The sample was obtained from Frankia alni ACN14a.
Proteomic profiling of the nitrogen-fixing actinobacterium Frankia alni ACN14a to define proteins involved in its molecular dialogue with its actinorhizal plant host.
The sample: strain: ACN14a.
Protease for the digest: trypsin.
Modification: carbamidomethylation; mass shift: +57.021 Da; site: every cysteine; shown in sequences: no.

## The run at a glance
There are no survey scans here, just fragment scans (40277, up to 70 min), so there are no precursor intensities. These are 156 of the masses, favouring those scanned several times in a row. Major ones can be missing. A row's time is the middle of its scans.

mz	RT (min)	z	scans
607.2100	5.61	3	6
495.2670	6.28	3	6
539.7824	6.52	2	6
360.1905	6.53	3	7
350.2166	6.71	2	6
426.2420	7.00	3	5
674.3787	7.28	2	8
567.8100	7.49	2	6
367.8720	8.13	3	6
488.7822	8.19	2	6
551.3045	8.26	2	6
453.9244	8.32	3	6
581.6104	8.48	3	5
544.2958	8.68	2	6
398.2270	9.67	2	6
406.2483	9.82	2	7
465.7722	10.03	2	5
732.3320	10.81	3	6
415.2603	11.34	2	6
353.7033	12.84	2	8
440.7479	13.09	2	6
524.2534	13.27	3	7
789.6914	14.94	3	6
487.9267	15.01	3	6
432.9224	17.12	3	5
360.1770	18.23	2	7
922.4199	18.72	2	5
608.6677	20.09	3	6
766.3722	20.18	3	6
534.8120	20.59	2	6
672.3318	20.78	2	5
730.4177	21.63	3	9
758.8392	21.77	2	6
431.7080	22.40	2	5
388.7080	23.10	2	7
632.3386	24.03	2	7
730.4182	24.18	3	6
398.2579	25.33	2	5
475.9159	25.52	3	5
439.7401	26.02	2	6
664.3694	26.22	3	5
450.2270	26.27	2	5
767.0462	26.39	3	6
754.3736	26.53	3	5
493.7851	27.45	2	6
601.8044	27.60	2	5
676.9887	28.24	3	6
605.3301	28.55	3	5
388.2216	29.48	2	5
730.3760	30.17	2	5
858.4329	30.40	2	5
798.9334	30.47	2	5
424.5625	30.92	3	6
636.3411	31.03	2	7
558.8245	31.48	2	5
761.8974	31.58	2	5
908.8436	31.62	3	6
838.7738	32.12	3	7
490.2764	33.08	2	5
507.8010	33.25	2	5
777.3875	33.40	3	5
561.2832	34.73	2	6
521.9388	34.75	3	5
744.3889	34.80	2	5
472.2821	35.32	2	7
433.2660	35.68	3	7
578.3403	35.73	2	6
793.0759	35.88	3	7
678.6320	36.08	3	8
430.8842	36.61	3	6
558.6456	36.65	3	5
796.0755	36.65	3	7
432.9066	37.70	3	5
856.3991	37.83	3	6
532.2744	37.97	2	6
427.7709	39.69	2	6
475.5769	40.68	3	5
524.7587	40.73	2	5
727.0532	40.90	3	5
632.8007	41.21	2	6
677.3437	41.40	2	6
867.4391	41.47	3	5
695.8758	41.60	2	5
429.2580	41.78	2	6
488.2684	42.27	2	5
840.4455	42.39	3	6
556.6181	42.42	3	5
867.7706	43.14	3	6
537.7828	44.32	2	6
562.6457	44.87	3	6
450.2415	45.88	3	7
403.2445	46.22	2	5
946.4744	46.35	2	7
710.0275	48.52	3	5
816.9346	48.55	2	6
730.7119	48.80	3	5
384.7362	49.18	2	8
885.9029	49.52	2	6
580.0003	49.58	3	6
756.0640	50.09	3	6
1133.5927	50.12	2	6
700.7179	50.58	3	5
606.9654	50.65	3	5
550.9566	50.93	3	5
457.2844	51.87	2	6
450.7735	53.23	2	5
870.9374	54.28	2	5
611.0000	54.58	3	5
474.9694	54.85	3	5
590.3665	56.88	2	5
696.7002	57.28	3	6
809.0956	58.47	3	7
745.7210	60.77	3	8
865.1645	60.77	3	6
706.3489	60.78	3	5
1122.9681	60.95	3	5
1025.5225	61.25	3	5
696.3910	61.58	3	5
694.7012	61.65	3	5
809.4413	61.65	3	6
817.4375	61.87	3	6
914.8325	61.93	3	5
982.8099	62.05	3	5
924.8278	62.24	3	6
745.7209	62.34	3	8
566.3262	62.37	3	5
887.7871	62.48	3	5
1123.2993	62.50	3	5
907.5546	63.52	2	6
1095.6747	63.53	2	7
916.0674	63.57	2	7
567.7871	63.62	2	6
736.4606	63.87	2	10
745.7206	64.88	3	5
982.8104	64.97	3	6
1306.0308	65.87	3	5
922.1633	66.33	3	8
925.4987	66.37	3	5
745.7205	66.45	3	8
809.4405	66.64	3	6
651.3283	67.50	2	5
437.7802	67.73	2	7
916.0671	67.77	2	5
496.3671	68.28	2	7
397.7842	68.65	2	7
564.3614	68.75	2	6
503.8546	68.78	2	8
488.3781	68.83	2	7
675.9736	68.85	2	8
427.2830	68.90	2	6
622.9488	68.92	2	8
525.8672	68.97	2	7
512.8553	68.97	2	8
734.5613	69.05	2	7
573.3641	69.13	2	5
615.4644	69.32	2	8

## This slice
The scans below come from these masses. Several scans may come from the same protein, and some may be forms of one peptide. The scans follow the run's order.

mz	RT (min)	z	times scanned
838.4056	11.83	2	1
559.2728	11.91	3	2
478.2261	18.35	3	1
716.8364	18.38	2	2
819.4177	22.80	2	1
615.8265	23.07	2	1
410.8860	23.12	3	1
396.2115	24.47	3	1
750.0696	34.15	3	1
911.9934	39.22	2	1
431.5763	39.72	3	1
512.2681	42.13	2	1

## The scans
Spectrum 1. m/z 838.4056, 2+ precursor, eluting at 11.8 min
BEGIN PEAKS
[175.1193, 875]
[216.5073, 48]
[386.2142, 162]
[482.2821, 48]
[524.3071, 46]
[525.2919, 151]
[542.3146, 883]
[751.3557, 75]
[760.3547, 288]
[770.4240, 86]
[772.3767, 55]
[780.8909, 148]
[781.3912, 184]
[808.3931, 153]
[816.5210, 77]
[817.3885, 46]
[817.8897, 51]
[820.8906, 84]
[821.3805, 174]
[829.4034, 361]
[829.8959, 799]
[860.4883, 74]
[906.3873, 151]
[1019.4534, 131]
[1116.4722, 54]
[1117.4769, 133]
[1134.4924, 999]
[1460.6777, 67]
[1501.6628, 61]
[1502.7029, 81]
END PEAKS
Call: DNGHGGRPDLDPNRR
Est. probability: 90%
Source protein: Cell wall synthesis protein Wag31 (FRAAL2205, Q0RNN2)
Annotated peaks:
BEGIN PEAKS
[175.1193, 875] (y1)
[216.5073, 48] (?)
[386.2142, 162] (?)
[482.2821, 48] (?)
[524.3071, 46] (y4-H2O)
[525.2919, 151] (y4-NH3)
[542.3146, 883] (y4)
[751.3557, 75] (b14++)
[760.3547, 288] (?)
[770.4240, 86] (y6)
[772.3767, 55] (y14-NH3++)
[780.8909, 148] (y14++)
[781.3912, 184] (y14++ isotope)
[808.3931, 153] (?)
[816.5210, 77] (?)
[817.3885, 46] (?)
[817.8897, 51] (?)
[820.8906, 84] (?)
[821.3805, 174] (?)
[829.4034, 361] (precursor-H2O++)
[829.8959, 799] (precursor-NH3++)
[860.4883, 74] (?)
[906.3873, 151] (b9)
[1019.4534, 131] (b10)
[1116.4722, 54] (b11-H2O)
[1117.4769, 133] (b11-NH3)
[1134.4924, 999] (b11)
[1460.6777, 67] (?)
[1501.6628, 61] (b14)
[1502.7029, 81] (?)
END PEAKS

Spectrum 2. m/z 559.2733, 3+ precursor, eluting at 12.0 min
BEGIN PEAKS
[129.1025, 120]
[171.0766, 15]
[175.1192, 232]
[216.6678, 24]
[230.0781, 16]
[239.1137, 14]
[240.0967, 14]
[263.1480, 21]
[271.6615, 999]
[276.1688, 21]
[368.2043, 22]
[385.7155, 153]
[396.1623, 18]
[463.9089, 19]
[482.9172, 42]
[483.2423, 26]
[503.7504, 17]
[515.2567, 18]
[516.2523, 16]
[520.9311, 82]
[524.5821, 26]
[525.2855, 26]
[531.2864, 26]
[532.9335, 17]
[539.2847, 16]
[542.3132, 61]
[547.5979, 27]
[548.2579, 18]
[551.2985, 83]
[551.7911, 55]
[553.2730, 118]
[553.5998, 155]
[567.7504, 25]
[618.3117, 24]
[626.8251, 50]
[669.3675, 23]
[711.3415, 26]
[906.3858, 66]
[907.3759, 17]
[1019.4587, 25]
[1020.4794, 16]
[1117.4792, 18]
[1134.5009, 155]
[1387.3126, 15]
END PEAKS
The same neutral mass as scan 1, at another charge and at about the same time. Shared peaks include that scan's b9, b10, b11, y1 and y4.
Call: DNGHGGRPDLDPNRR
Est. probability: 90%
Source protein: Cell wall synthesis protein Wag31 (FRAAL2205, Q0RNN2)
Annotated peaks:
BEGIN PEAKS
[129.1025, 120] (?)
[171.0766, 15] (?)
[175.1192, 232] (y1)
[216.6678, 24] (?)
[230.0781, 16] (b2)
[239.1137, 14] (?)
[240.0967, 14] (?)
[263.1480, 21] (y4-NH3++)
[271.6615, 999] (y4++)
[276.1688, 21] (?)
[368.2043, 22] (internal PNR)
[385.7155, 153] (y6++)
[396.1623, 18] (?)
[463.9089, 19] (y12+++)
[482.9172, 42] (y13+++)
[483.2423, 26] (y8-NH3++)
[503.7504, 17] (?)
[515.2567, 18] (?)
[516.2523, 16] (?)
[520.9311, 82] (y14+++)
[524.5821, 26] (?)
[525.2855, 26] (y4-NH3)
[531.2864, 26] (?)
[532.9335, 17] (?)
[539.2847, 16] (?)
[542.3132, 61] (y4)
[547.5979, 27] (?)
[548.2579, 18] (?)
[551.2985, 83] (?)
[551.7911, 55] (?)
[553.2730, 118] (precursor-H2O+++)
[553.5998, 155] (precursor-NH3+++)
[567.7504, 25] (b11++)
[618.3117, 24] (y11-NH3++)
[626.8251, 50] (y11++)
[669.3675, 23] (?)
[711.3415, 26] (?)
[906.3858, 66] (b9)
[907.3759, 17] (?)
[1019.4587, 25] (b10)
[1020.4794, 16] (?)
[1117.4792, 18] (b11-NH3)
[1134.5009, 155] (b11)
[1387.3126, 15] (?)
END PEAKS

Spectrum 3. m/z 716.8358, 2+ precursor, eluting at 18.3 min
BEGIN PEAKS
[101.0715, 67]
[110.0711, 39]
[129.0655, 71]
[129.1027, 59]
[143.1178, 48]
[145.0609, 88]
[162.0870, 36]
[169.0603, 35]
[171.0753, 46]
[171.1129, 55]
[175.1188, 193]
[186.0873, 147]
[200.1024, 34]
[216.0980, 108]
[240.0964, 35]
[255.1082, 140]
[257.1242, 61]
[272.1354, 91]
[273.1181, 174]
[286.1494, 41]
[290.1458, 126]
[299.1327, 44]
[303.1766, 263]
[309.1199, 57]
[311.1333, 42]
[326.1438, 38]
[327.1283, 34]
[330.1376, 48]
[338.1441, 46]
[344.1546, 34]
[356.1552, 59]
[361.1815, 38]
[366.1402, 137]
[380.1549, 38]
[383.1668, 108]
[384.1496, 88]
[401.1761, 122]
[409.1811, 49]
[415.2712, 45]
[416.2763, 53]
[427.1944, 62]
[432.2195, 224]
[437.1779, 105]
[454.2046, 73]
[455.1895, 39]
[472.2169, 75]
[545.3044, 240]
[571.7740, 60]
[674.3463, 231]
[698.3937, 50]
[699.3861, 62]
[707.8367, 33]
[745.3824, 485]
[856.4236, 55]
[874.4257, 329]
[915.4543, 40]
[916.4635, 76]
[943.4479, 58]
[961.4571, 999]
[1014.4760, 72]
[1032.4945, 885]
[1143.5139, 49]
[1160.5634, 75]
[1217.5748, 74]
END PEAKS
Call: AGSGQASEAEIEQR
Est. probability: 99%
Source protein: Cell wall synthesis protein Wag31 (FRAAL2205, Q0RNN2)
Annotated peaks:
BEGIN PEAKS
[101.0715, 67] (a2)
[110.0711, 39] (?)
[129.0655, 71] (b2)
[129.1027, 59] (?)
[143.1178, 48] (?)
[145.0609, 88] (internal GS)
[162.0870, 36] (?)
[169.0603, 35] (?)
[171.0753, 46] (?)
[171.1129, 55] (?)
[175.1188, 193] (y1)
[186.0873, 147] (internal GQ)
[200.1024, 34] (internal QA)
[216.0980, 108] (b3)
[240.0964, 35] (?)
[255.1082, 140] (b4-H2O)
[257.1242, 61] (internal GQA)
[272.1354, 91] (?)
[273.1181, 174] (b4)
[286.1494, 41] (y2-NH3)
[290.1458, 126] (?)
[299.1327, 44] (?)
[303.1766, 263] (y2)
[309.1199, 57] (?)
[311.1333, 42] (?)
[326.1438, 38] (?)
[327.1283, 34] (?)
[330.1376, 48] (internal GSGQ)
[338.1441, 46] (?)
[344.1546, 34] (internal SGQA)
[356.1552, 59] (?)
[361.1815, 38] (?)
[366.1402, 137] (?)
[380.1549, 38] (?)
[383.1668, 108] (b5-H2O)
[384.1496, 88] (b5-NH3)
[401.1761, 122] (b5)
[409.1811, 49] (?)
[415.2712, 45] (?)
[416.2763, 53] (?)
[427.1944, 62] (?)
[432.2195, 224] (y3)
[437.1779, 105] (?)
[454.2046, 73] (b6-H2O)
[455.1895, 39] (b6-NH3)
[472.2169, 75] (b6)
[545.3044, 240] (y4)
[571.7740, 60] (y10-H2O++)
[674.3463, 231] (y5)
[698.3937, 50] (?)
[699.3861, 62] (?)
[707.8367, 33] (precursor-H2O++)
[745.3824, 485] (y6)
[856.4236, 55] (?)
[874.4257, 329] (y7)
[915.4543, 40] (?)
[916.4635, 76] (?)
[943.4479, 58] (y8-H2O)
[961.4571, 999] (y8)
[1014.4760, 72] (y9-H2O)
[1032.4945, 885] (y9)
[1143.5139, 49] (?)
[1160.5634, 75] (y10)
[1217.5748, 74] (y11)
END PEAKS

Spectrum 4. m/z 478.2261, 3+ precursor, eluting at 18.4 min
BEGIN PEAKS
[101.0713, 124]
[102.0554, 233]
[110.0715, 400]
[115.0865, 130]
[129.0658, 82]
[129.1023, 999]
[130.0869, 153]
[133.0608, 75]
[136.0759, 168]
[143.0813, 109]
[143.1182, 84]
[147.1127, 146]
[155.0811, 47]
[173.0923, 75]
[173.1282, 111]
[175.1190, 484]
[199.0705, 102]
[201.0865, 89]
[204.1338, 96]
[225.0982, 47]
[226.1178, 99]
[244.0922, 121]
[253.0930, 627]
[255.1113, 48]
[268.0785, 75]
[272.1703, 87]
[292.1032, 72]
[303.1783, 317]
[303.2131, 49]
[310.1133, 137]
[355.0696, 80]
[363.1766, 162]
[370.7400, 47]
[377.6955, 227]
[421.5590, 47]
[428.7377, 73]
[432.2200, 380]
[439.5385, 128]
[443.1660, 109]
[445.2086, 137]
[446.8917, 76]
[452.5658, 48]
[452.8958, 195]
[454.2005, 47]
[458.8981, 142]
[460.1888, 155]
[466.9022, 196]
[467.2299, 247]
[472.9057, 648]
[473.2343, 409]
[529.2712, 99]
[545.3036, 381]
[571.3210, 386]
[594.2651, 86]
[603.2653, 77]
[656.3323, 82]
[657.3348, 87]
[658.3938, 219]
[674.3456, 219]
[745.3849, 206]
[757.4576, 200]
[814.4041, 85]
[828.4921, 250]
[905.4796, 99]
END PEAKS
The same neutral mass as scan 3, at another charge and at about the same time. Recurring here: that scan's b2, y1, y2, y3, y4, y5 and y6.
Call: AGSGQASEAEIEQR
Est. probability: 99%
Source protein: Cell wall synthesis protein Wag31 (FRAAL2205, Q0RNN2)
Annotated peaks:
BEGIN PEAKS
[101.0713, 124] (a2)
[102.0554, 233] (immonium E)
[110.0715, 400] (?)
[115.0865, 130] (?)
[129.0658, 82] (b2)
[129.1023, 999] (?)
[130.0869, 153] (?)
[133.0608, 75] (?)
[136.0759, 168] (?)
[143.0813, 109] (?)
[143.1182, 84] (?)
[147.1127, 146] (?)
[155.0811, 47] (?)
[173.0923, 75] (?)
[173.1282, 111] (?)
[175.1190, 484] (y1)
[199.0705, 102] (?)
[201.0865, 89] (?)
[204.1338, 96] (?)
[225.0982, 47] (?)
[226.1178, 99] (?)
[244.0922, 121] (?)
[253.0930, 627] (?)
[255.1113, 48] (b4-H2O)
[268.0785, 75] (?)
[272.1703, 87] (?)
[292.1032, 72] (?)
[303.1783, 317] (y2)
[303.2131, 49] (?)
[310.1133, 137] (?)
[355.0696, 80] (?)
[363.1766, 162] (?)
[370.7400, 47] (?)
[377.6955, 227] (?)
[421.5590, 47] (?)
[428.7377, 73] (?)
[432.2200, 380] (y3)
[439.5385, 128] (?)
[443.1660, 109] (?)
[445.2086, 137] (?)
[446.8917, 76] (?)
[452.5658, 48] (?)
[452.8958, 195] (?)
[454.2005, 47] (b6-H2O)
[458.8981, 142] (?)
[460.1888, 155] (?)
[466.9022, 196] (?)
[467.2299, 247] (?)
[472.9057, 648] (?)
[473.2343, 409] (?)
[529.2712, 99] (?)
[545.3036, 381] (y4)
[571.3210, 386] (?)
[594.2651, 86] (?)
[603.2653, 77] (?)
[656.3323, 82] (y5-H2O)
[657.3348, 87] (?)
[658.3938, 219] (?)
[674.3456, 219] (y5)
[745.3849, 206] (y6)
[757.4576, 200] (?)
[814.4041, 85] (?)
[828.4921, 250] (?)
[905.4796, 99] (?)
END PEAKS

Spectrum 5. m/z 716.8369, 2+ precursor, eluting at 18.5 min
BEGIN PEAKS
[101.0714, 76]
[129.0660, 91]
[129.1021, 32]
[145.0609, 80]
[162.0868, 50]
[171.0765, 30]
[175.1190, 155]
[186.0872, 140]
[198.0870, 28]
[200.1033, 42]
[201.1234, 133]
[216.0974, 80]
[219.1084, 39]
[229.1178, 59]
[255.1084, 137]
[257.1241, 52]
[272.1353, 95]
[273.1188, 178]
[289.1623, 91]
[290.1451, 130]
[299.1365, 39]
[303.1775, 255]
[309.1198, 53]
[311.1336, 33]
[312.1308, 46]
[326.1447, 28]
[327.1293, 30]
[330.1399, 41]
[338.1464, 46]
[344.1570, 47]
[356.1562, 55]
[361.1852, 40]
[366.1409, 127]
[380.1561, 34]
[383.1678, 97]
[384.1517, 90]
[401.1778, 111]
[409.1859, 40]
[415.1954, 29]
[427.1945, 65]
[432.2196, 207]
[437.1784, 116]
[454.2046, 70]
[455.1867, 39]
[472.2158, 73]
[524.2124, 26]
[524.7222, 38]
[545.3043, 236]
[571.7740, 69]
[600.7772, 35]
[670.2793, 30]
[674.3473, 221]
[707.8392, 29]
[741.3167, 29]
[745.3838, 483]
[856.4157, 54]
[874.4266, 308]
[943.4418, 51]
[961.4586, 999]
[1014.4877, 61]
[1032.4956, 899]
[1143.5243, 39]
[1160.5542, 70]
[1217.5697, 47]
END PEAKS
The same precursor as scan 3 and at about the same time. The peaks in common include scan 3's y4, y5, y6, y7, y8, y9, y10 and y11.
Call: AGSGQASEAEIEQR
Est. probability: 99%
Source protein: Cell wall synthesis protein Wag31 (FRAAL2205, Q0RNN2)
Annotated peaks:
BEGIN PEAKS
[101.0714, 76] (a2)
[129.0660, 91] (b2)
[129.1021, 32] (?)
[145.0609, 80] (internal GS)
[162.0868, 50] (?)
[171.0765, 30] (?)
[175.1190, 155] (y1)
[186.0872, 140] (internal GQ)
[198.0870, 28] (b3-H2O)
[200.1033, 42] (internal QA)
[201.1234, 133] (?)
[216.0974, 80] (b3)
[219.1084, 39] (?)
[229.1178, 59] (?)
[255.1084, 137] (b4-H2O)
[257.1241, 52] (internal GQA)
[272.1353, 95] (?)
[273.1188, 178] (b4)
[289.1623, 91] (?)
[290.1451, 130] (?)
[299.1365, 39] (?)
[303.1775, 255] (y2)
[309.1198, 53] (?)
[311.1336, 33] (?)
[312.1308, 46] (?)
[326.1447, 28] (?)
[327.1293, 30] (?)
[330.1399, 41] (internal GSGQ)
[338.1464, 46] (?)
[344.1570, 47] (internal SGQA)
[356.1562, 55] (?)
[361.1852, 40] (?)
[366.1409, 127] (?)
[380.1561, 34] (?)
[383.1678, 97] (b5-H2O)
[384.1517, 90] (b5-NH3)
[401.1778, 111] (b5)
[409.1859, 40] (?)
[415.1954, 29] (y3-NH3)
[427.1945, 65] (?)
[432.2196, 207] (y3)
[437.1784, 116] (?)
[454.2046, 70] (b6-H2O)
[455.1867, 39] (b6-NH3)
[472.2158, 73] (b6)
[524.2124, 26] (?)
[524.7222, 38] (?)
[545.3043, 236] (y4)
[571.7740, 69] (y10-H2O++)
[600.7772, 35] (y11-NH3++)
[670.2793, 30] (b8-H2O)
[674.3473, 221] (y5)
[707.8392, 29] (?)
[741.3167, 29] (b9-H2O)
[745.3838, 483] (y6)
[856.4157, 54] (y7-H2O)
[874.4266, 308] (y7)
[943.4418, 51] (y8-H2O)
[961.4586, 999] (y8)
[1014.4877, 61] (y9-H2O)
[1032.4956, 899] (y9)
[1143.5243, 39] (y10-NH3)
[1160.5542, 70] (y10)
[1217.5697, 47] (y11)
END PEAKS

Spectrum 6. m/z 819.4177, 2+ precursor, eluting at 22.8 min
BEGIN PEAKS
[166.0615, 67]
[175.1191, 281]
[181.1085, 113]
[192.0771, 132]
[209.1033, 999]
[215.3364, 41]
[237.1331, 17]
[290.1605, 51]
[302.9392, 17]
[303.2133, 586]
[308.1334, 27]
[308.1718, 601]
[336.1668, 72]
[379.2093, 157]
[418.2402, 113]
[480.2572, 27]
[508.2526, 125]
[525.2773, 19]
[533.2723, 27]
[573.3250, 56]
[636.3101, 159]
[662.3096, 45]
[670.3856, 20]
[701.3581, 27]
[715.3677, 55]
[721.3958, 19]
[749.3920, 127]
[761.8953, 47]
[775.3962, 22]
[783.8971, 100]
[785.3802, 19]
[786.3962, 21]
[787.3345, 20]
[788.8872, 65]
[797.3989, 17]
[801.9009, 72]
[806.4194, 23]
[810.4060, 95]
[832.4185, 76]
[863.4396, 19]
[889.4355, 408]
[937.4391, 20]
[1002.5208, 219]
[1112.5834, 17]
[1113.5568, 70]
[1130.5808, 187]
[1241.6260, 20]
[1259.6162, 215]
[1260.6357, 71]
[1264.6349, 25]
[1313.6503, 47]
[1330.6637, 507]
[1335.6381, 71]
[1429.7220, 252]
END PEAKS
Call: AHVAEQLGGLEDDKR
Est. probability: 99%
Source protein: Cell wall synthesis protein Wag31 (FRAAL2205, Q0RNN2)
Annotated peaks:
BEGIN PEAKS
[166.0615, 67] (?)
[175.1191, 281] (y1)
[181.1085, 113] (a2)
[192.0771, 132] (?)
[209.1033, 999] (b2)
[215.3364, 41] (?)
[237.1331, 17] (internal HV)
[290.1605, 51] (b3-H2O)
[302.9392, 17] (?)
[303.2133, 586] (y2)
[308.1334, 27] (?)
[308.1718, 601] (b3)
[336.1668, 72] (?)
[379.2093, 157] (b4)
[418.2402, 113] (y3)
[480.2572, 27] (b10-NH3++)
[508.2526, 125] (b5)
[525.2773, 19] (?)
[533.2723, 27] (y4)
[573.3250, 56] (?)
[636.3101, 159] (b6)
[662.3096, 45] (y5)
[670.3856, 20] (?)
[701.3581, 27] (?)
[715.3677, 55] (y13++)
[721.3958, 19] (a7)
[749.3920, 127] (b7)
[761.8953, 47] (?)
[775.3962, 22] (y6)
[783.8971, 100] (y14++)
[785.3802, 19] (?)
[786.3962, 21] (?)
[787.3345, 20] (?)
[788.8872, 65] (?)
[797.3989, 17] (?)
[801.9009, 72] (?)
[806.4194, 23] (b8)
[810.4060, 95] (precursor-H2O++)
[832.4185, 76] (y7)
[863.4396, 19] (b9)
[889.4355, 408] (y8)
[937.4391, 20] (?)
[1002.5208, 219] (y9)
[1112.5834, 17] (y10-H2O)
[1113.5568, 70] (y10-NH3)
[1130.5808, 187] (y10)
[1241.6260, 20] (y11-H2O)
[1259.6162, 215] (y11)
[1260.6357, 71] (?)
[1264.6349, 25] (?)
[1313.6503, 47] (y12-NH3)
[1330.6637, 507] (y12)
[1335.6381, 71] (?)
[1429.7220, 252] (y13)
END PEAKS

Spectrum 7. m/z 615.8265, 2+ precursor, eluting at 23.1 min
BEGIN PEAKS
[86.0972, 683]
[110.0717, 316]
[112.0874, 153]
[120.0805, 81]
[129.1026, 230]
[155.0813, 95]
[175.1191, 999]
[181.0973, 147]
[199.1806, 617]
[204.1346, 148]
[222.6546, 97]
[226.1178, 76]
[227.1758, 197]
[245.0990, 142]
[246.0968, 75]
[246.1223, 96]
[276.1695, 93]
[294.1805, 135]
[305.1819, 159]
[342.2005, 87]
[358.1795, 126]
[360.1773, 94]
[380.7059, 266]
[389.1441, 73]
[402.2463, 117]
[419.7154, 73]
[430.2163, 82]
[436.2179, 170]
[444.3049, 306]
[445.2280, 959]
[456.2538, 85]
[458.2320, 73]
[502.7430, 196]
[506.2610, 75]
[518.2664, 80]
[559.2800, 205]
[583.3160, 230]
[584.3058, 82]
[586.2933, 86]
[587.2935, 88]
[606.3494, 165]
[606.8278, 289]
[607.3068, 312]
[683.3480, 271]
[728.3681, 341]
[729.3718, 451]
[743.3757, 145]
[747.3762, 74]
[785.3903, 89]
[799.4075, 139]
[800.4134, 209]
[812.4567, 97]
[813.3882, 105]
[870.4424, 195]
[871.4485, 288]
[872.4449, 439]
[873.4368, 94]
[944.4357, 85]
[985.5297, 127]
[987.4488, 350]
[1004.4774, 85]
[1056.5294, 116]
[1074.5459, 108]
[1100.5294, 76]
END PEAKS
Call: LLDENSDLRR
Est. probability: 99%
Source protein: Cell wall synthesis protein Wag31 (FRAAL2205, Q0RNN2)
Annotated peaks:
BEGIN PEAKS
[86.0972, 683] (immonium L/I)
[110.0717, 316] (?)
[112.0874, 153] (immonium R-NH3)
[120.0805, 81] (?)
[129.1026, 230] (?)
[155.0813, 95] (?)
[175.1191, 999] (y1)
[181.0973, 147] (?)
[199.1806, 617] (a2)
[204.1346, 148] (?)
[222.6546, 97] (?)
[226.1178, 76] (?)
[227.1758, 197] (b2)
[245.0990, 142] (?)
[246.0968, 75] (?)
[246.1223, 96] (?)
[276.1695, 93] (?)
[294.1805, 135] (?)
[305.1819, 159] (?)
[342.2005, 87] (b3)
[358.1795, 126] (?)
[360.1773, 94] (?)
[380.7059, 266] (y6++)
[389.1441, 73] (?)
[402.2463, 117] (?)
[419.7154, 73] (?)
[430.2163, 82] (?)
[436.2179, 170] (y7-H2O++)
[444.3049, 306] (y3)
[445.2280, 959] (y7++)
[456.2538, 85] (?)
[458.2320, 73] (?)
[502.7430, 196] (y8++)
[506.2610, 75] (?)
[518.2664, 80] (?)
[559.2800, 205] (y9++)
[583.3160, 230] (?)
[584.3058, 82] (?)
[586.2933, 86] (?)
[587.2935, 88] (?)
[606.3494, 165] (?)
[606.8278, 289] (precursor-H2O++)
[607.3068, 312] (precursor-NH3++)
[683.3480, 271] (?)
[728.3681, 341] (?)
[729.3718, 451] (?)
[743.3757, 145] (y6-NH3)
[747.3762, 74] (?)
[785.3903, 89] (?)
[799.4075, 139] (?)
[800.4134, 209] (?)
[812.4567, 97] (?)
[813.3882, 105] (?)
[870.4424, 195] (?)
[871.4485, 288] (y7-H2O)
[872.4449, 439] (?)
[873.4368, 94] (?)
[944.4357, 85] (?)
[985.5297, 127] (?)
[987.4488, 350] (y8-NH3)
[1004.4774, 85] (y8)
[1056.5294, 116] (b9)
[1074.5459, 108] (?)
[1100.5294, 76] (y9-NH3)
END PEAKS
Another precursor seems to contribute: M(ox)PLAAPAAQADR, 2+, precursor 614.31. Ions: b3 358.1795, y7 728.3681, y8 799.4075, y9 870.4424

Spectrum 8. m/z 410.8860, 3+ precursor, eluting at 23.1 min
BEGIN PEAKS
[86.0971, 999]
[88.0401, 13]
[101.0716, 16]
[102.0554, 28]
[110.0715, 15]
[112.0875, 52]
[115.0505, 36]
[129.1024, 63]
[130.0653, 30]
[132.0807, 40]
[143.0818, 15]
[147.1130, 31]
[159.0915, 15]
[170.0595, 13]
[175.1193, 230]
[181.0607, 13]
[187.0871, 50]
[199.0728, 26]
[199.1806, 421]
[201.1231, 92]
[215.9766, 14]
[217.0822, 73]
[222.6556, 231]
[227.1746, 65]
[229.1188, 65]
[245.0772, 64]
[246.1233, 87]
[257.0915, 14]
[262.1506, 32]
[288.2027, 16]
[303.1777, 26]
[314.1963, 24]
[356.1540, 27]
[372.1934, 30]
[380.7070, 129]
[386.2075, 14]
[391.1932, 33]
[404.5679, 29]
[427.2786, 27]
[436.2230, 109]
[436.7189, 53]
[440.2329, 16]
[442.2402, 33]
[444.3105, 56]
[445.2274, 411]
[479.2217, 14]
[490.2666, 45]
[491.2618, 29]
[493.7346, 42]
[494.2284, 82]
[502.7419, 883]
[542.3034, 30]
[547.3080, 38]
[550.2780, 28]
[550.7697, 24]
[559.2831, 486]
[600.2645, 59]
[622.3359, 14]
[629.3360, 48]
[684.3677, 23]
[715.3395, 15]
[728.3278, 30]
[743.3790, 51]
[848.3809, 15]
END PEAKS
Same neutral mass as scan 7, at another charge and at about the same time. The peaks in common include that scan's b2, y1, y6++, y7++, y8++ and y9++.
Call: LLDENSDLRR
Est. probability: 99%
Source protein: Cell wall synthesis protein Wag31 (FRAAL2205, Q0RNN2)
Annotated peaks:
BEGIN PEAKS
[86.0971, 999] (immonium L/I)
[88.0401, 13] (immonium D)
[101.0716, 16] (?)
[102.0554, 28] (immonium E)
[110.0715, 15] (?)
[112.0875, 52] (immonium R-NH3)
[115.0505, 36] (?)
[129.1024, 63] (?)
[130.0653, 30] (?)
[132.0807, 40] (?)
[143.0818, 15] (?)
[147.1130, 31] (?)
[159.0915, 15] (?)
[170.0595, 13] (?)
[175.1193, 230] (y1)
[181.0607, 13] (?)
[187.0871, 50] (?)
[199.0728, 26] (?)
[199.1806, 421] (a2)
[201.1231, 92] (internal LD-CO)
[215.9766, 14] (?)
[217.0822, 73] (internal DE-CO)
[222.6556, 231] (y3++)
[227.1746, 65] (b2)
[229.1188, 65] (internal LD)
[245.0772, 64] (internal DE)
[246.1233, 87] (?)
[257.0915, 14] (?)
[262.1506, 32] (?)
[288.2027, 16] (?)
[303.1777, 26] (?)
[314.1963, 24] (y2-NH3)
[356.1540, 27] (?)
[372.1934, 30] (y6-NH3++)
[380.7070, 129] (y6++)
[386.2075, 14] (?)
[391.1932, 33] (?)
[404.5679, 29] (?)
[427.2786, 27] (y3-NH3)
[436.2230, 109] (y7-H2O++)
[436.7189, 53] (y7-NH3++)
[440.2329, 16] (?)
[442.2402, 33] (?)
[444.3105, 56] (?)
[445.2274, 411] (y7++)
[479.2217, 14] (?)
[490.2666, 45] (?)
[491.2618, 29] (?)
[493.7346, 42] (y8-H2O++)
[494.2284, 82] (y8-NH3++)
[502.7419, 883] (y8++)
[542.3034, 30] (y4-NH3)
[547.3080, 38] (?)
[550.2780, 28] (y9-H2O++)
[550.7697, 24] (y9-NH3++)
[559.2831, 486] (y9++)
[600.2645, 59] (?)
[622.3359, 14] (?)
[629.3360, 48] (y5-NH3)
[684.3677, 23] (?)
[715.3395, 15] (?)
[728.3278, 30] (?)
[743.3790, 51] (y6-NH3)
[848.3809, 15] (?)
END PEAKS

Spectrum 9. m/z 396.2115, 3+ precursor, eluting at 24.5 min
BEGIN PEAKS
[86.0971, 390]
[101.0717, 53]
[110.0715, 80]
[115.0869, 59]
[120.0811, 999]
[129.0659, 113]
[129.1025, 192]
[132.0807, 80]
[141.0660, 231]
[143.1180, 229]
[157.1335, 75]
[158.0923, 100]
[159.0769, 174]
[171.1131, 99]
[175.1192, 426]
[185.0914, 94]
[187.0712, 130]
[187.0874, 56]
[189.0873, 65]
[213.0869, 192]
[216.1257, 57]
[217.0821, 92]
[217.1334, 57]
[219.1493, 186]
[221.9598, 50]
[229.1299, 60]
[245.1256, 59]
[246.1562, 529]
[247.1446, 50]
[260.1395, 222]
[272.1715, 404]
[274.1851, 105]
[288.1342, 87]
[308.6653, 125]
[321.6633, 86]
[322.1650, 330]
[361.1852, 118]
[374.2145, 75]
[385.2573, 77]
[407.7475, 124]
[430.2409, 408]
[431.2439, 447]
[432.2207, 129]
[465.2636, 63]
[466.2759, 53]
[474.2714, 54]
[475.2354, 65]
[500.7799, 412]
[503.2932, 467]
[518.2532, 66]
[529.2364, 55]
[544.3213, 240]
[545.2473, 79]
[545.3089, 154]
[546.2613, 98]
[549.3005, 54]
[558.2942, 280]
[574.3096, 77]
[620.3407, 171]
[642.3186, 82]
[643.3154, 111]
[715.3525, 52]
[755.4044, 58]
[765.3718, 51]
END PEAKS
Call: ADADRIIGEAR
Est. probability: 99%
Source protein: Cell wall synthesis protein Wag31 (FRAAL2205, Q0RNN2)
Annotated peaks:
BEGIN PEAKS
[86.0971, 390] (immonium L/I)
[101.0717, 53] (?)
[110.0715, 80] (?)
[115.0869, 59] (?)
[120.0811, 999] (?)
[129.0659, 113] (?)
[129.1025, 192] (?)
[132.0807, 80] (?)
[141.0660, 231] (?)
[143.1180, 229] (?)
[157.1335, 75] (?)
[158.0923, 100] (y1-NH3)
[159.0769, 174] (a2)
[171.1131, 99] (?)
[175.1192, 426] (y1)
[185.0914, 94] (?)
[187.0712, 130] (b2)
[187.0874, 56] (?)
[189.0873, 65] (?)
[213.0869, 192] (?)
[216.1257, 57] (?)
[217.0821, 92] (?)
[217.1334, 57] (?)
[219.1493, 186] (?)
[221.9598, 50] (?)
[229.1299, 60] (y2-NH3)
[245.1256, 59] (?)
[246.1562, 529] (y2)
[247.1446, 50] (?)
[260.1395, 222] (?)
[272.1715, 404] (?)
[274.1851, 105] (?)
[288.1342, 87] (?)
[308.6653, 125] (?)
[321.6633, 86] (b6++)
[322.1650, 330] (?)
[361.1852, 118] (?)
[374.2145, 75] (?)
[385.2573, 77] (?)
[407.7475, 124] (y7++)
[430.2409, 408] (?)
[431.2439, 447] (?)
[432.2207, 129] (y4)
[465.2636, 63] (y8++)
[466.2759, 53] (?)
[474.2714, 54] (?)
[475.2354, 65] (?)
[500.7799, 412] (y9++)
[503.2932, 467] (?)
[518.2532, 66] (?)
[529.2364, 55] (b5)
[544.3213, 240] (?)
[545.2473, 79] (?)
[545.3089, 154] (y5)
[546.2613, 98] (?)
[549.3005, 54] (?)
[558.2942, 280] (y10++)
[574.3096, 77] (?)
[620.3407, 171] (?)
[642.3186, 82] (b6)
[643.3154, 111] (?)
[715.3525, 52] (?)
[755.4044, 58] (b7)
[765.3718, 51] (?)
END PEAKS

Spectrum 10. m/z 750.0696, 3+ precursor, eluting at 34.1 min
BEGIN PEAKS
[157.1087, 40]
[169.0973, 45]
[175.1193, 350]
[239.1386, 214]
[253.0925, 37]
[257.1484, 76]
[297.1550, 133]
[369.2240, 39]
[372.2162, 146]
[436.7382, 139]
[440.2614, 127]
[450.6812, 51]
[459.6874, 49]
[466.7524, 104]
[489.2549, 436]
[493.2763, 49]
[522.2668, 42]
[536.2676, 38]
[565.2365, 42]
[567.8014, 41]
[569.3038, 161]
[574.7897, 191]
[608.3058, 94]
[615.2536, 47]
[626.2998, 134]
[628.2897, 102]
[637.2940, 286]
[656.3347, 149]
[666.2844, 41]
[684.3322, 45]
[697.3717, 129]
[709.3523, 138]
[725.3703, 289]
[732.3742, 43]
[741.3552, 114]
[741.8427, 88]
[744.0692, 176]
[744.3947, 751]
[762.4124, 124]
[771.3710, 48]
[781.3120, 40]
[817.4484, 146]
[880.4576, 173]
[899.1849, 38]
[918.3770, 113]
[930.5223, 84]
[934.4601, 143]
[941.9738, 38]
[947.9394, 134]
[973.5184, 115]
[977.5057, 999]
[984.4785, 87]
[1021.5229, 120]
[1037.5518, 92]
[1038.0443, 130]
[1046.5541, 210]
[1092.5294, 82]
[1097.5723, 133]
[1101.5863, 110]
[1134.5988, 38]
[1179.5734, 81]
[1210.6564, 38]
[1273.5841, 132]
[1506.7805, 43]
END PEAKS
Call: RSGGGGPGVPAQILEENQGLRR
Est. probability: 90%
Source protein: Cell wall synthesis protein Wag31 (FRAAL2205, Q0RNN2)
Annotated peaks:
BEGIN PEAKS
[157.1087, 40] (y1-H2O)
[169.0973, 45] (?)
[175.1193, 350] (y1)
[239.1386, 214] (?)
[253.0925, 37] (?)
[257.1484, 76] (?)
[297.1550, 133] (internal PAQ)
[369.2240, 39] (?)
[372.2162, 146] (y6++)
[436.7382, 139] (y7++)
[440.2614, 127] (?)
[450.6812, 51] (?)
[459.6874, 49] (?)
[466.7524, 104] (?)
[489.2549, 436] (?)
[493.2763, 49] (?)
[522.2668, 42] (?)
[536.2676, 38] (?)
[565.2365, 42] (?)
[567.8014, 41] (b13++)
[569.3038, 161] (?)
[574.7897, 191] (?)
[608.3058, 94] (?)
[615.2536, 47] (?)
[626.2998, 134] (b8)
[628.2897, 102] (?)
[637.2940, 286] (?)
[656.3347, 149] (?)
[666.2844, 41] (?)
[684.3322, 45] (?)
[697.3717, 129] (a9)
[709.3523, 138] (?)
[725.3703, 289] (b9)
[732.3742, 43] (?)
[741.3552, 114] (?)
[741.8427, 88] (?)
[744.0692, 176] (precursor-H2O+++)
[744.3947, 751] (precursor-NH3+++)
[762.4124, 124] (y13++)
[771.3710, 48] (?)
[781.3120, 40] (?)
[817.4484, 146] (?)
[880.4576, 173] (?)
[899.1849, 38] (?)
[918.3770, 113] (?)
[930.5223, 84] (?)
[934.4601, 143] (?)
[941.9738, 38] (?)
[947.9394, 134] (?)
[973.5184, 115] (?)
[977.5057, 999] (?)
[984.4785, 87] (y8-NH3)
[1021.5229, 120] (b12)
[1037.5518, 92] (b21++)
[1038.0443, 130] (y21-NH3++)
[1046.5541, 210] (y21++)
[1092.5294, 82] (?)
[1097.5723, 133] (y9-NH3)
[1101.5863, 110] (?)
[1134.5988, 38] (b13)
[1179.5734, 81] (?)
[1210.6564, 38] (y10-NH3)
[1273.5841, 132] (?)
[1506.7805, 43] (y13-NH3)
END PEAKS

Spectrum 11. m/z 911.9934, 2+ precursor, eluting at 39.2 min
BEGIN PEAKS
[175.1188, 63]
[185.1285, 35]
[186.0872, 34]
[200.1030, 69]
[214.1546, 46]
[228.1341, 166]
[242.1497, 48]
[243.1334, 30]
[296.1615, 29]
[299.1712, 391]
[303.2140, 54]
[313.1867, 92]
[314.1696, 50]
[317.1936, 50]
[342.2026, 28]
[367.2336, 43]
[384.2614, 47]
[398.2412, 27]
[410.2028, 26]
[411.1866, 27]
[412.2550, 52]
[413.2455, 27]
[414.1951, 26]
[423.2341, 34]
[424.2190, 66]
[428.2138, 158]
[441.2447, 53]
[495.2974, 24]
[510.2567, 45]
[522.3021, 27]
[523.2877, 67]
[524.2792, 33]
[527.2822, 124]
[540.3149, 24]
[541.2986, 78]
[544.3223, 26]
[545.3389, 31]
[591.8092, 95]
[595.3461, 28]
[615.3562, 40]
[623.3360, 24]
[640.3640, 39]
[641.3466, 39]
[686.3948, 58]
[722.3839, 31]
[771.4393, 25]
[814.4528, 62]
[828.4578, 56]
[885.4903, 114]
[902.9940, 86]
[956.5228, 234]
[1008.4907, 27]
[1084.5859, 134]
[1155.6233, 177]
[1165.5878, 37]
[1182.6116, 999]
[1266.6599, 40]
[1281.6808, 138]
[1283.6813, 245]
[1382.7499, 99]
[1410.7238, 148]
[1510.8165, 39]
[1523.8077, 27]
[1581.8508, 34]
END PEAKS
Call: QLAQVQAQAAQAAQVAAR
Est. probability: 90%
Source protein: Cell wall synthesis protein Wag31 (FRAAL2205, Q0RNN2)
Annotated peaks:
BEGIN PEAKS
[175.1188, 63] (y1)
[185.1285, 35] (?)
[186.0872, 34] (?)
[200.1030, 69] (?)
[214.1546, 46] (a2)
[228.1341, 166] (?)
[242.1497, 48] (b2)
[243.1334, 30] (?)
[296.1615, 29] (b3-NH3)
[299.1712, 391] (internal AQV)
[303.2140, 54] (?)
[313.1867, 92] (b3)
[314.1696, 50] (?)
[317.1936, 50] (y3)
[342.2026, 28] (?)
[367.2336, 43] (?)
[384.2614, 47] (?)
[398.2412, 27] (?)
[410.2028, 26] (?)
[411.1866, 27] (?)
[412.2550, 52] (internal LAQV)
[413.2455, 27] (?)
[414.1951, 26] (?)
[423.2341, 34] (b4-H2O)
[424.2190, 66] (b4-NH3)
[428.2138, 158] (?)
[441.2447, 53] (b4)
[495.2974, 24] (?)
[510.2567, 45] (?)
[522.3021, 27] (b5-H2O)
[523.2877, 67] (b5-NH3)
[524.2792, 33] (?)
[527.2822, 124] (?)
[540.3149, 24] (b5)
[541.2986, 78] (?)
[544.3223, 26] (y5)
[545.3389, 31] (?)
[591.8092, 95] (?)
[595.3461, 28] (?)
[615.3562, 40] (y6)
[623.3360, 24] (?)
[640.3640, 39] (?)
[641.3466, 39] (?)
[686.3948, 58] (y7)
[722.3839, 31] (b7-NH3)
[771.4393, 25] (?)
[814.4528, 62] (y8)
[828.4578, 56] (?)
[885.4903, 114] (y9)
[902.9940, 86] (precursor-H2O++)
[956.5228, 234] (y10)
[1008.4907, 27] (?)
[1084.5859, 134] (y11)
[1155.6233, 177] (y12)
[1165.5878, 37] (?)
[1182.6116, 999] (?)
[1266.6599, 40] (y13-NH3)
[1281.6808, 138] (?)
[1283.6813, 245] (y13)
[1382.7499, 99] (y14)
[1410.7238, 148] (?)
[1510.8165, 39] (y15)
[1523.8077, 27] (?)
[1581.8508, 34] (y16)
END PEAKS

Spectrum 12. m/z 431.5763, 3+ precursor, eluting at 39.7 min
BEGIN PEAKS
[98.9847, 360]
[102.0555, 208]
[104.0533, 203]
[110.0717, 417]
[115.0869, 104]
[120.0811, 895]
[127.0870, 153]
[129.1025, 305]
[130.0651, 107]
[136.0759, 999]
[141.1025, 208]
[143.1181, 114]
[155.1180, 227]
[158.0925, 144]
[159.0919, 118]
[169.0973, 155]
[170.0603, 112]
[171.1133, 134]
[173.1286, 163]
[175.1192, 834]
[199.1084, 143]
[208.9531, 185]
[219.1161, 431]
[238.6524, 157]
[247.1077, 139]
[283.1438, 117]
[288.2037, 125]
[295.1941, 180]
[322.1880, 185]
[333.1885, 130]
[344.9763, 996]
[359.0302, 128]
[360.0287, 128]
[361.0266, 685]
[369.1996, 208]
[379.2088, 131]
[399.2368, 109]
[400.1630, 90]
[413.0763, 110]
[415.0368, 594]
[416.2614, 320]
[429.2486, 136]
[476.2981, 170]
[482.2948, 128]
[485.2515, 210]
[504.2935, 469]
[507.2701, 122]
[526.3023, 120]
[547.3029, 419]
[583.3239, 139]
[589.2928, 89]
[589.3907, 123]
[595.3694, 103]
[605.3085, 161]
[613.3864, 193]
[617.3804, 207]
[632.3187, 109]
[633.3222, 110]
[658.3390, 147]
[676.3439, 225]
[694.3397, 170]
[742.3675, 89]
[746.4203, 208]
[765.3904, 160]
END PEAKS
Call: LRAYLEMQLR
Est. probability: 99%
Source protein: Cell wall synthesis protein Wag31 (FRAAL2205, Q0RNN2)
Annotated peaks:
BEGIN PEAKS
[98.9847, 360] (?)
[102.0555, 208] (immonium E)
[104.0533, 203] (immonium M)
[110.0717, 417] (?)
[115.0869, 104] (?)
[120.0811, 895] (?)
[127.0870, 153] (b2-NH3++)
[129.1025, 305] (?)
[130.0651, 107] (?)
[136.0759, 999] (immonium Y)
[141.1025, 208] (?)
[143.1181, 114] (?)
[155.1180, 227] (?)
[158.0925, 144] (y1-NH3)
[159.0919, 118] (?)
[169.0973, 155] (?)
[170.0603, 112] (?)
[171.1133, 134] (?)
[173.1286, 163] (?)
[175.1192, 834] (y1)
[199.1084, 143] (?)
[208.9531, 185] (?)
[219.1161, 431] (?)
[238.6524, 157] (?)
[247.1077, 139] (?)
[283.1438, 117] (?)
[288.2037, 125] (y2)
[295.1941, 180] (?)
[322.1880, 185] (?)
[333.1885, 130] (?)
[344.9763, 996] (?)
[359.0302, 128] (?)
[360.0287, 128] (?)
[361.0266, 685] (?)
[369.1996, 208] (?)
[379.2088, 131] (?)
[399.2368, 109] (y3-NH3)
[400.1630, 90] (?)
[413.0763, 110] (?)
[415.0368, 594] (?)
[416.2614, 320] (y3)
[429.2486, 136] (?)
[476.2981, 170] (a4)
[482.2948, 128] (?)
[485.2515, 210] (?)
[504.2935, 469] (b4)
[507.2701, 122] (?)
[526.3023, 120] (?)
[547.3029, 419] (y4)
[583.3239, 139] (?)
[589.2928, 89] (?)
[589.3907, 123] (?)
[595.3694, 103] (?)
[605.3085, 161] (?)
[613.3864, 193] (?)
[617.3804, 207] (b5)
[632.3187, 109] (?)
[633.3222, 110] (?)
[658.3390, 147] (y5-H2O)
[676.3439, 225] (y5)
[694.3397, 170] (?)
[742.3675, 89] (?)
[746.4203, 208] (b6)
[765.3904, 160] (?)
END PEAKS

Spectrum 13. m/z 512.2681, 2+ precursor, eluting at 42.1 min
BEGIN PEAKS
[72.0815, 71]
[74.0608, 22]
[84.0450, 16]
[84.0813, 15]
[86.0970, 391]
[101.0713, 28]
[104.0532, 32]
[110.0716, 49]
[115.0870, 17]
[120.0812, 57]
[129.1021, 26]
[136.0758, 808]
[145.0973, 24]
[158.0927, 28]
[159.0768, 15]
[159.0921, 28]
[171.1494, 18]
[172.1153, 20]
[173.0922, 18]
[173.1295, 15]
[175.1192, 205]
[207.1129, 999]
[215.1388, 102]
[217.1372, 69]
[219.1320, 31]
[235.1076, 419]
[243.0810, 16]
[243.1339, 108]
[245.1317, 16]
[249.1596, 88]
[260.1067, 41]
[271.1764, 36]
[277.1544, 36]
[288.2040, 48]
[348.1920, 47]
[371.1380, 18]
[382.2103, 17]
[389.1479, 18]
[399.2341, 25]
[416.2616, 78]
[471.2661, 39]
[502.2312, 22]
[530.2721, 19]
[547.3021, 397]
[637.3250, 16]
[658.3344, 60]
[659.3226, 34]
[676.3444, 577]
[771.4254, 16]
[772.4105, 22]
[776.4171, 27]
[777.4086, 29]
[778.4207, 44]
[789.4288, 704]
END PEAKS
Compared with scan 12, this peptide measures about 269.19 Da lighter. The peaks in common include that scan's y1, y2, y3, y4 and y5. Moved by the same mass: that scan's b4 to 235.1076 (b2 here), b5 to 348.1920 (b3 here).
Call: AYLEMQLR
Est. probability: 99%
Source protein: Cell wall synthesis protein Wag31 (FRAAL2205, Q0RNN2)
Annotated peaks:
BEGIN PEAKS
[72.0815, 71] (?)
[74.0608, 22] (?)
[84.0450, 16] (immonium E-H2O)
[84.0813, 15] (?)
[86.0970, 391] (immonium L/I)
[101.0713, 28] (immonium Q)
[104.0532, 32] (immonium M)
[110.0716, 49] (?)
[115.0870, 17] (?)
[120.0812, 57] (?)
[129.1021, 26] (?)
[136.0758, 808] (immonium Y)
[145.0973, 24] (?)
[158.0927, 28] (y1-NH3)
[159.0768, 15] (?)
[159.0921, 28] (?)
[171.1494, 18] (?)
[172.1153, 20] (?)
[173.0922, 18] (?)
[173.1295, 15] (?)
[175.1192, 205] (y1)
[207.1129, 999] (a2)
[215.1388, 102] (internal LE-CO)
[217.1372, 69] (?)
[219.1320, 31] (?)
[235.1076, 419] (b2)
[243.0810, 16] (?)
[243.1339, 108] (internal LE)
[245.1317, 16] (?)
[249.1596, 88] (internal YL-CO)
[260.1067, 41] (internal MQ)
[271.1764, 36] (y2-NH3)
[277.1544, 36] (internal YL)
[288.2040, 48] (y2)
[348.1920, 47] (b3)
[371.1380, 18] (internal EMQ-H2O)
[382.2103, 17] (?)
[389.1479, 18] (internal EMQ)
[399.2341, 25] (y3-NH3)
[416.2616, 78] (y3)
[471.2661, 39] (?)
[502.2312, 22] (internal LEMQ)
[530.2721, 19] (y4-NH3)
[547.3021, 397] (y4)
[637.3250, 16] (?)
[658.3344, 60] (y5-H2O)
[659.3226, 34] (y5-NH3)
[676.3444, 577] (y5)
[771.4254, 16] (y6-H2O)
[772.4105, 22] (?)
[776.4171, 27] (?)
[777.4086, 29] (?)
[778.4207, 44] (?)
[789.4288, 704] (y6)
END PEAKS

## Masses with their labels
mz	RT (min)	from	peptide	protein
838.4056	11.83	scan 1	DNGHGGRPDLDPNRR	Cell wall synthesis protein Wag31 (Q0RNN2)
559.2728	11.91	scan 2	DNGHGGRPDLDPNRR	Cell wall synthesis protein Wag31 (Q0RNN2)
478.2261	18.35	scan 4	AGSGQASEAEIEQR	Cell wall synthesis protein Wag31 (Q0RNN2)
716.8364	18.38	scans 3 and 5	AGSGQASEAEIEQR	Cell wall synthesis protein Wag31 (Q0RNN2)
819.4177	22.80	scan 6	AHVAEQLGGLEDDKR	Cell wall synthesis protein Wag31 (Q0RNN2)
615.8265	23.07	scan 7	LLDENSDLRR	Cell wall synthesis protein Wag31 (Q0RNN2)
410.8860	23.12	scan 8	LLDENSDLRR	Cell wall synthesis protein Wag31 (Q0RNN2)
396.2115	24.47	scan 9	ADADRIIGEAR	Cell wall synthesis protein Wag31 (Q0RNN2)
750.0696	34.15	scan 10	RSGGGGPGVPAQILEENQGLRR	Cell wall synthesis protein Wag31 (Q0RNN2)
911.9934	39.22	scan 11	QLAQVQAQAAQAAQVAAR	Cell wall synthesis protein Wag31 (Q0RNN2)
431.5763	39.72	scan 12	LRAYLEMQLR	Cell wall synthesis protein Wag31 (Q0RNN2)
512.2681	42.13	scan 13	AYLEMQLR	Cell wall synthesis protein Wag31 (Q0RNN2)

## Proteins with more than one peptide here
- Scans 1, 2, 3, 4, 5, 6, 7, 8, 9, 10, 11, 12 and 13: 9 peptides of Cell wall synthesis protein Wag31 (FRAAL2205, Q0RNN2). These scans cover residues 41-50, 57-78, 86-103, 142-155, 187-212, 232-241 and 305-319 of its 327 residues.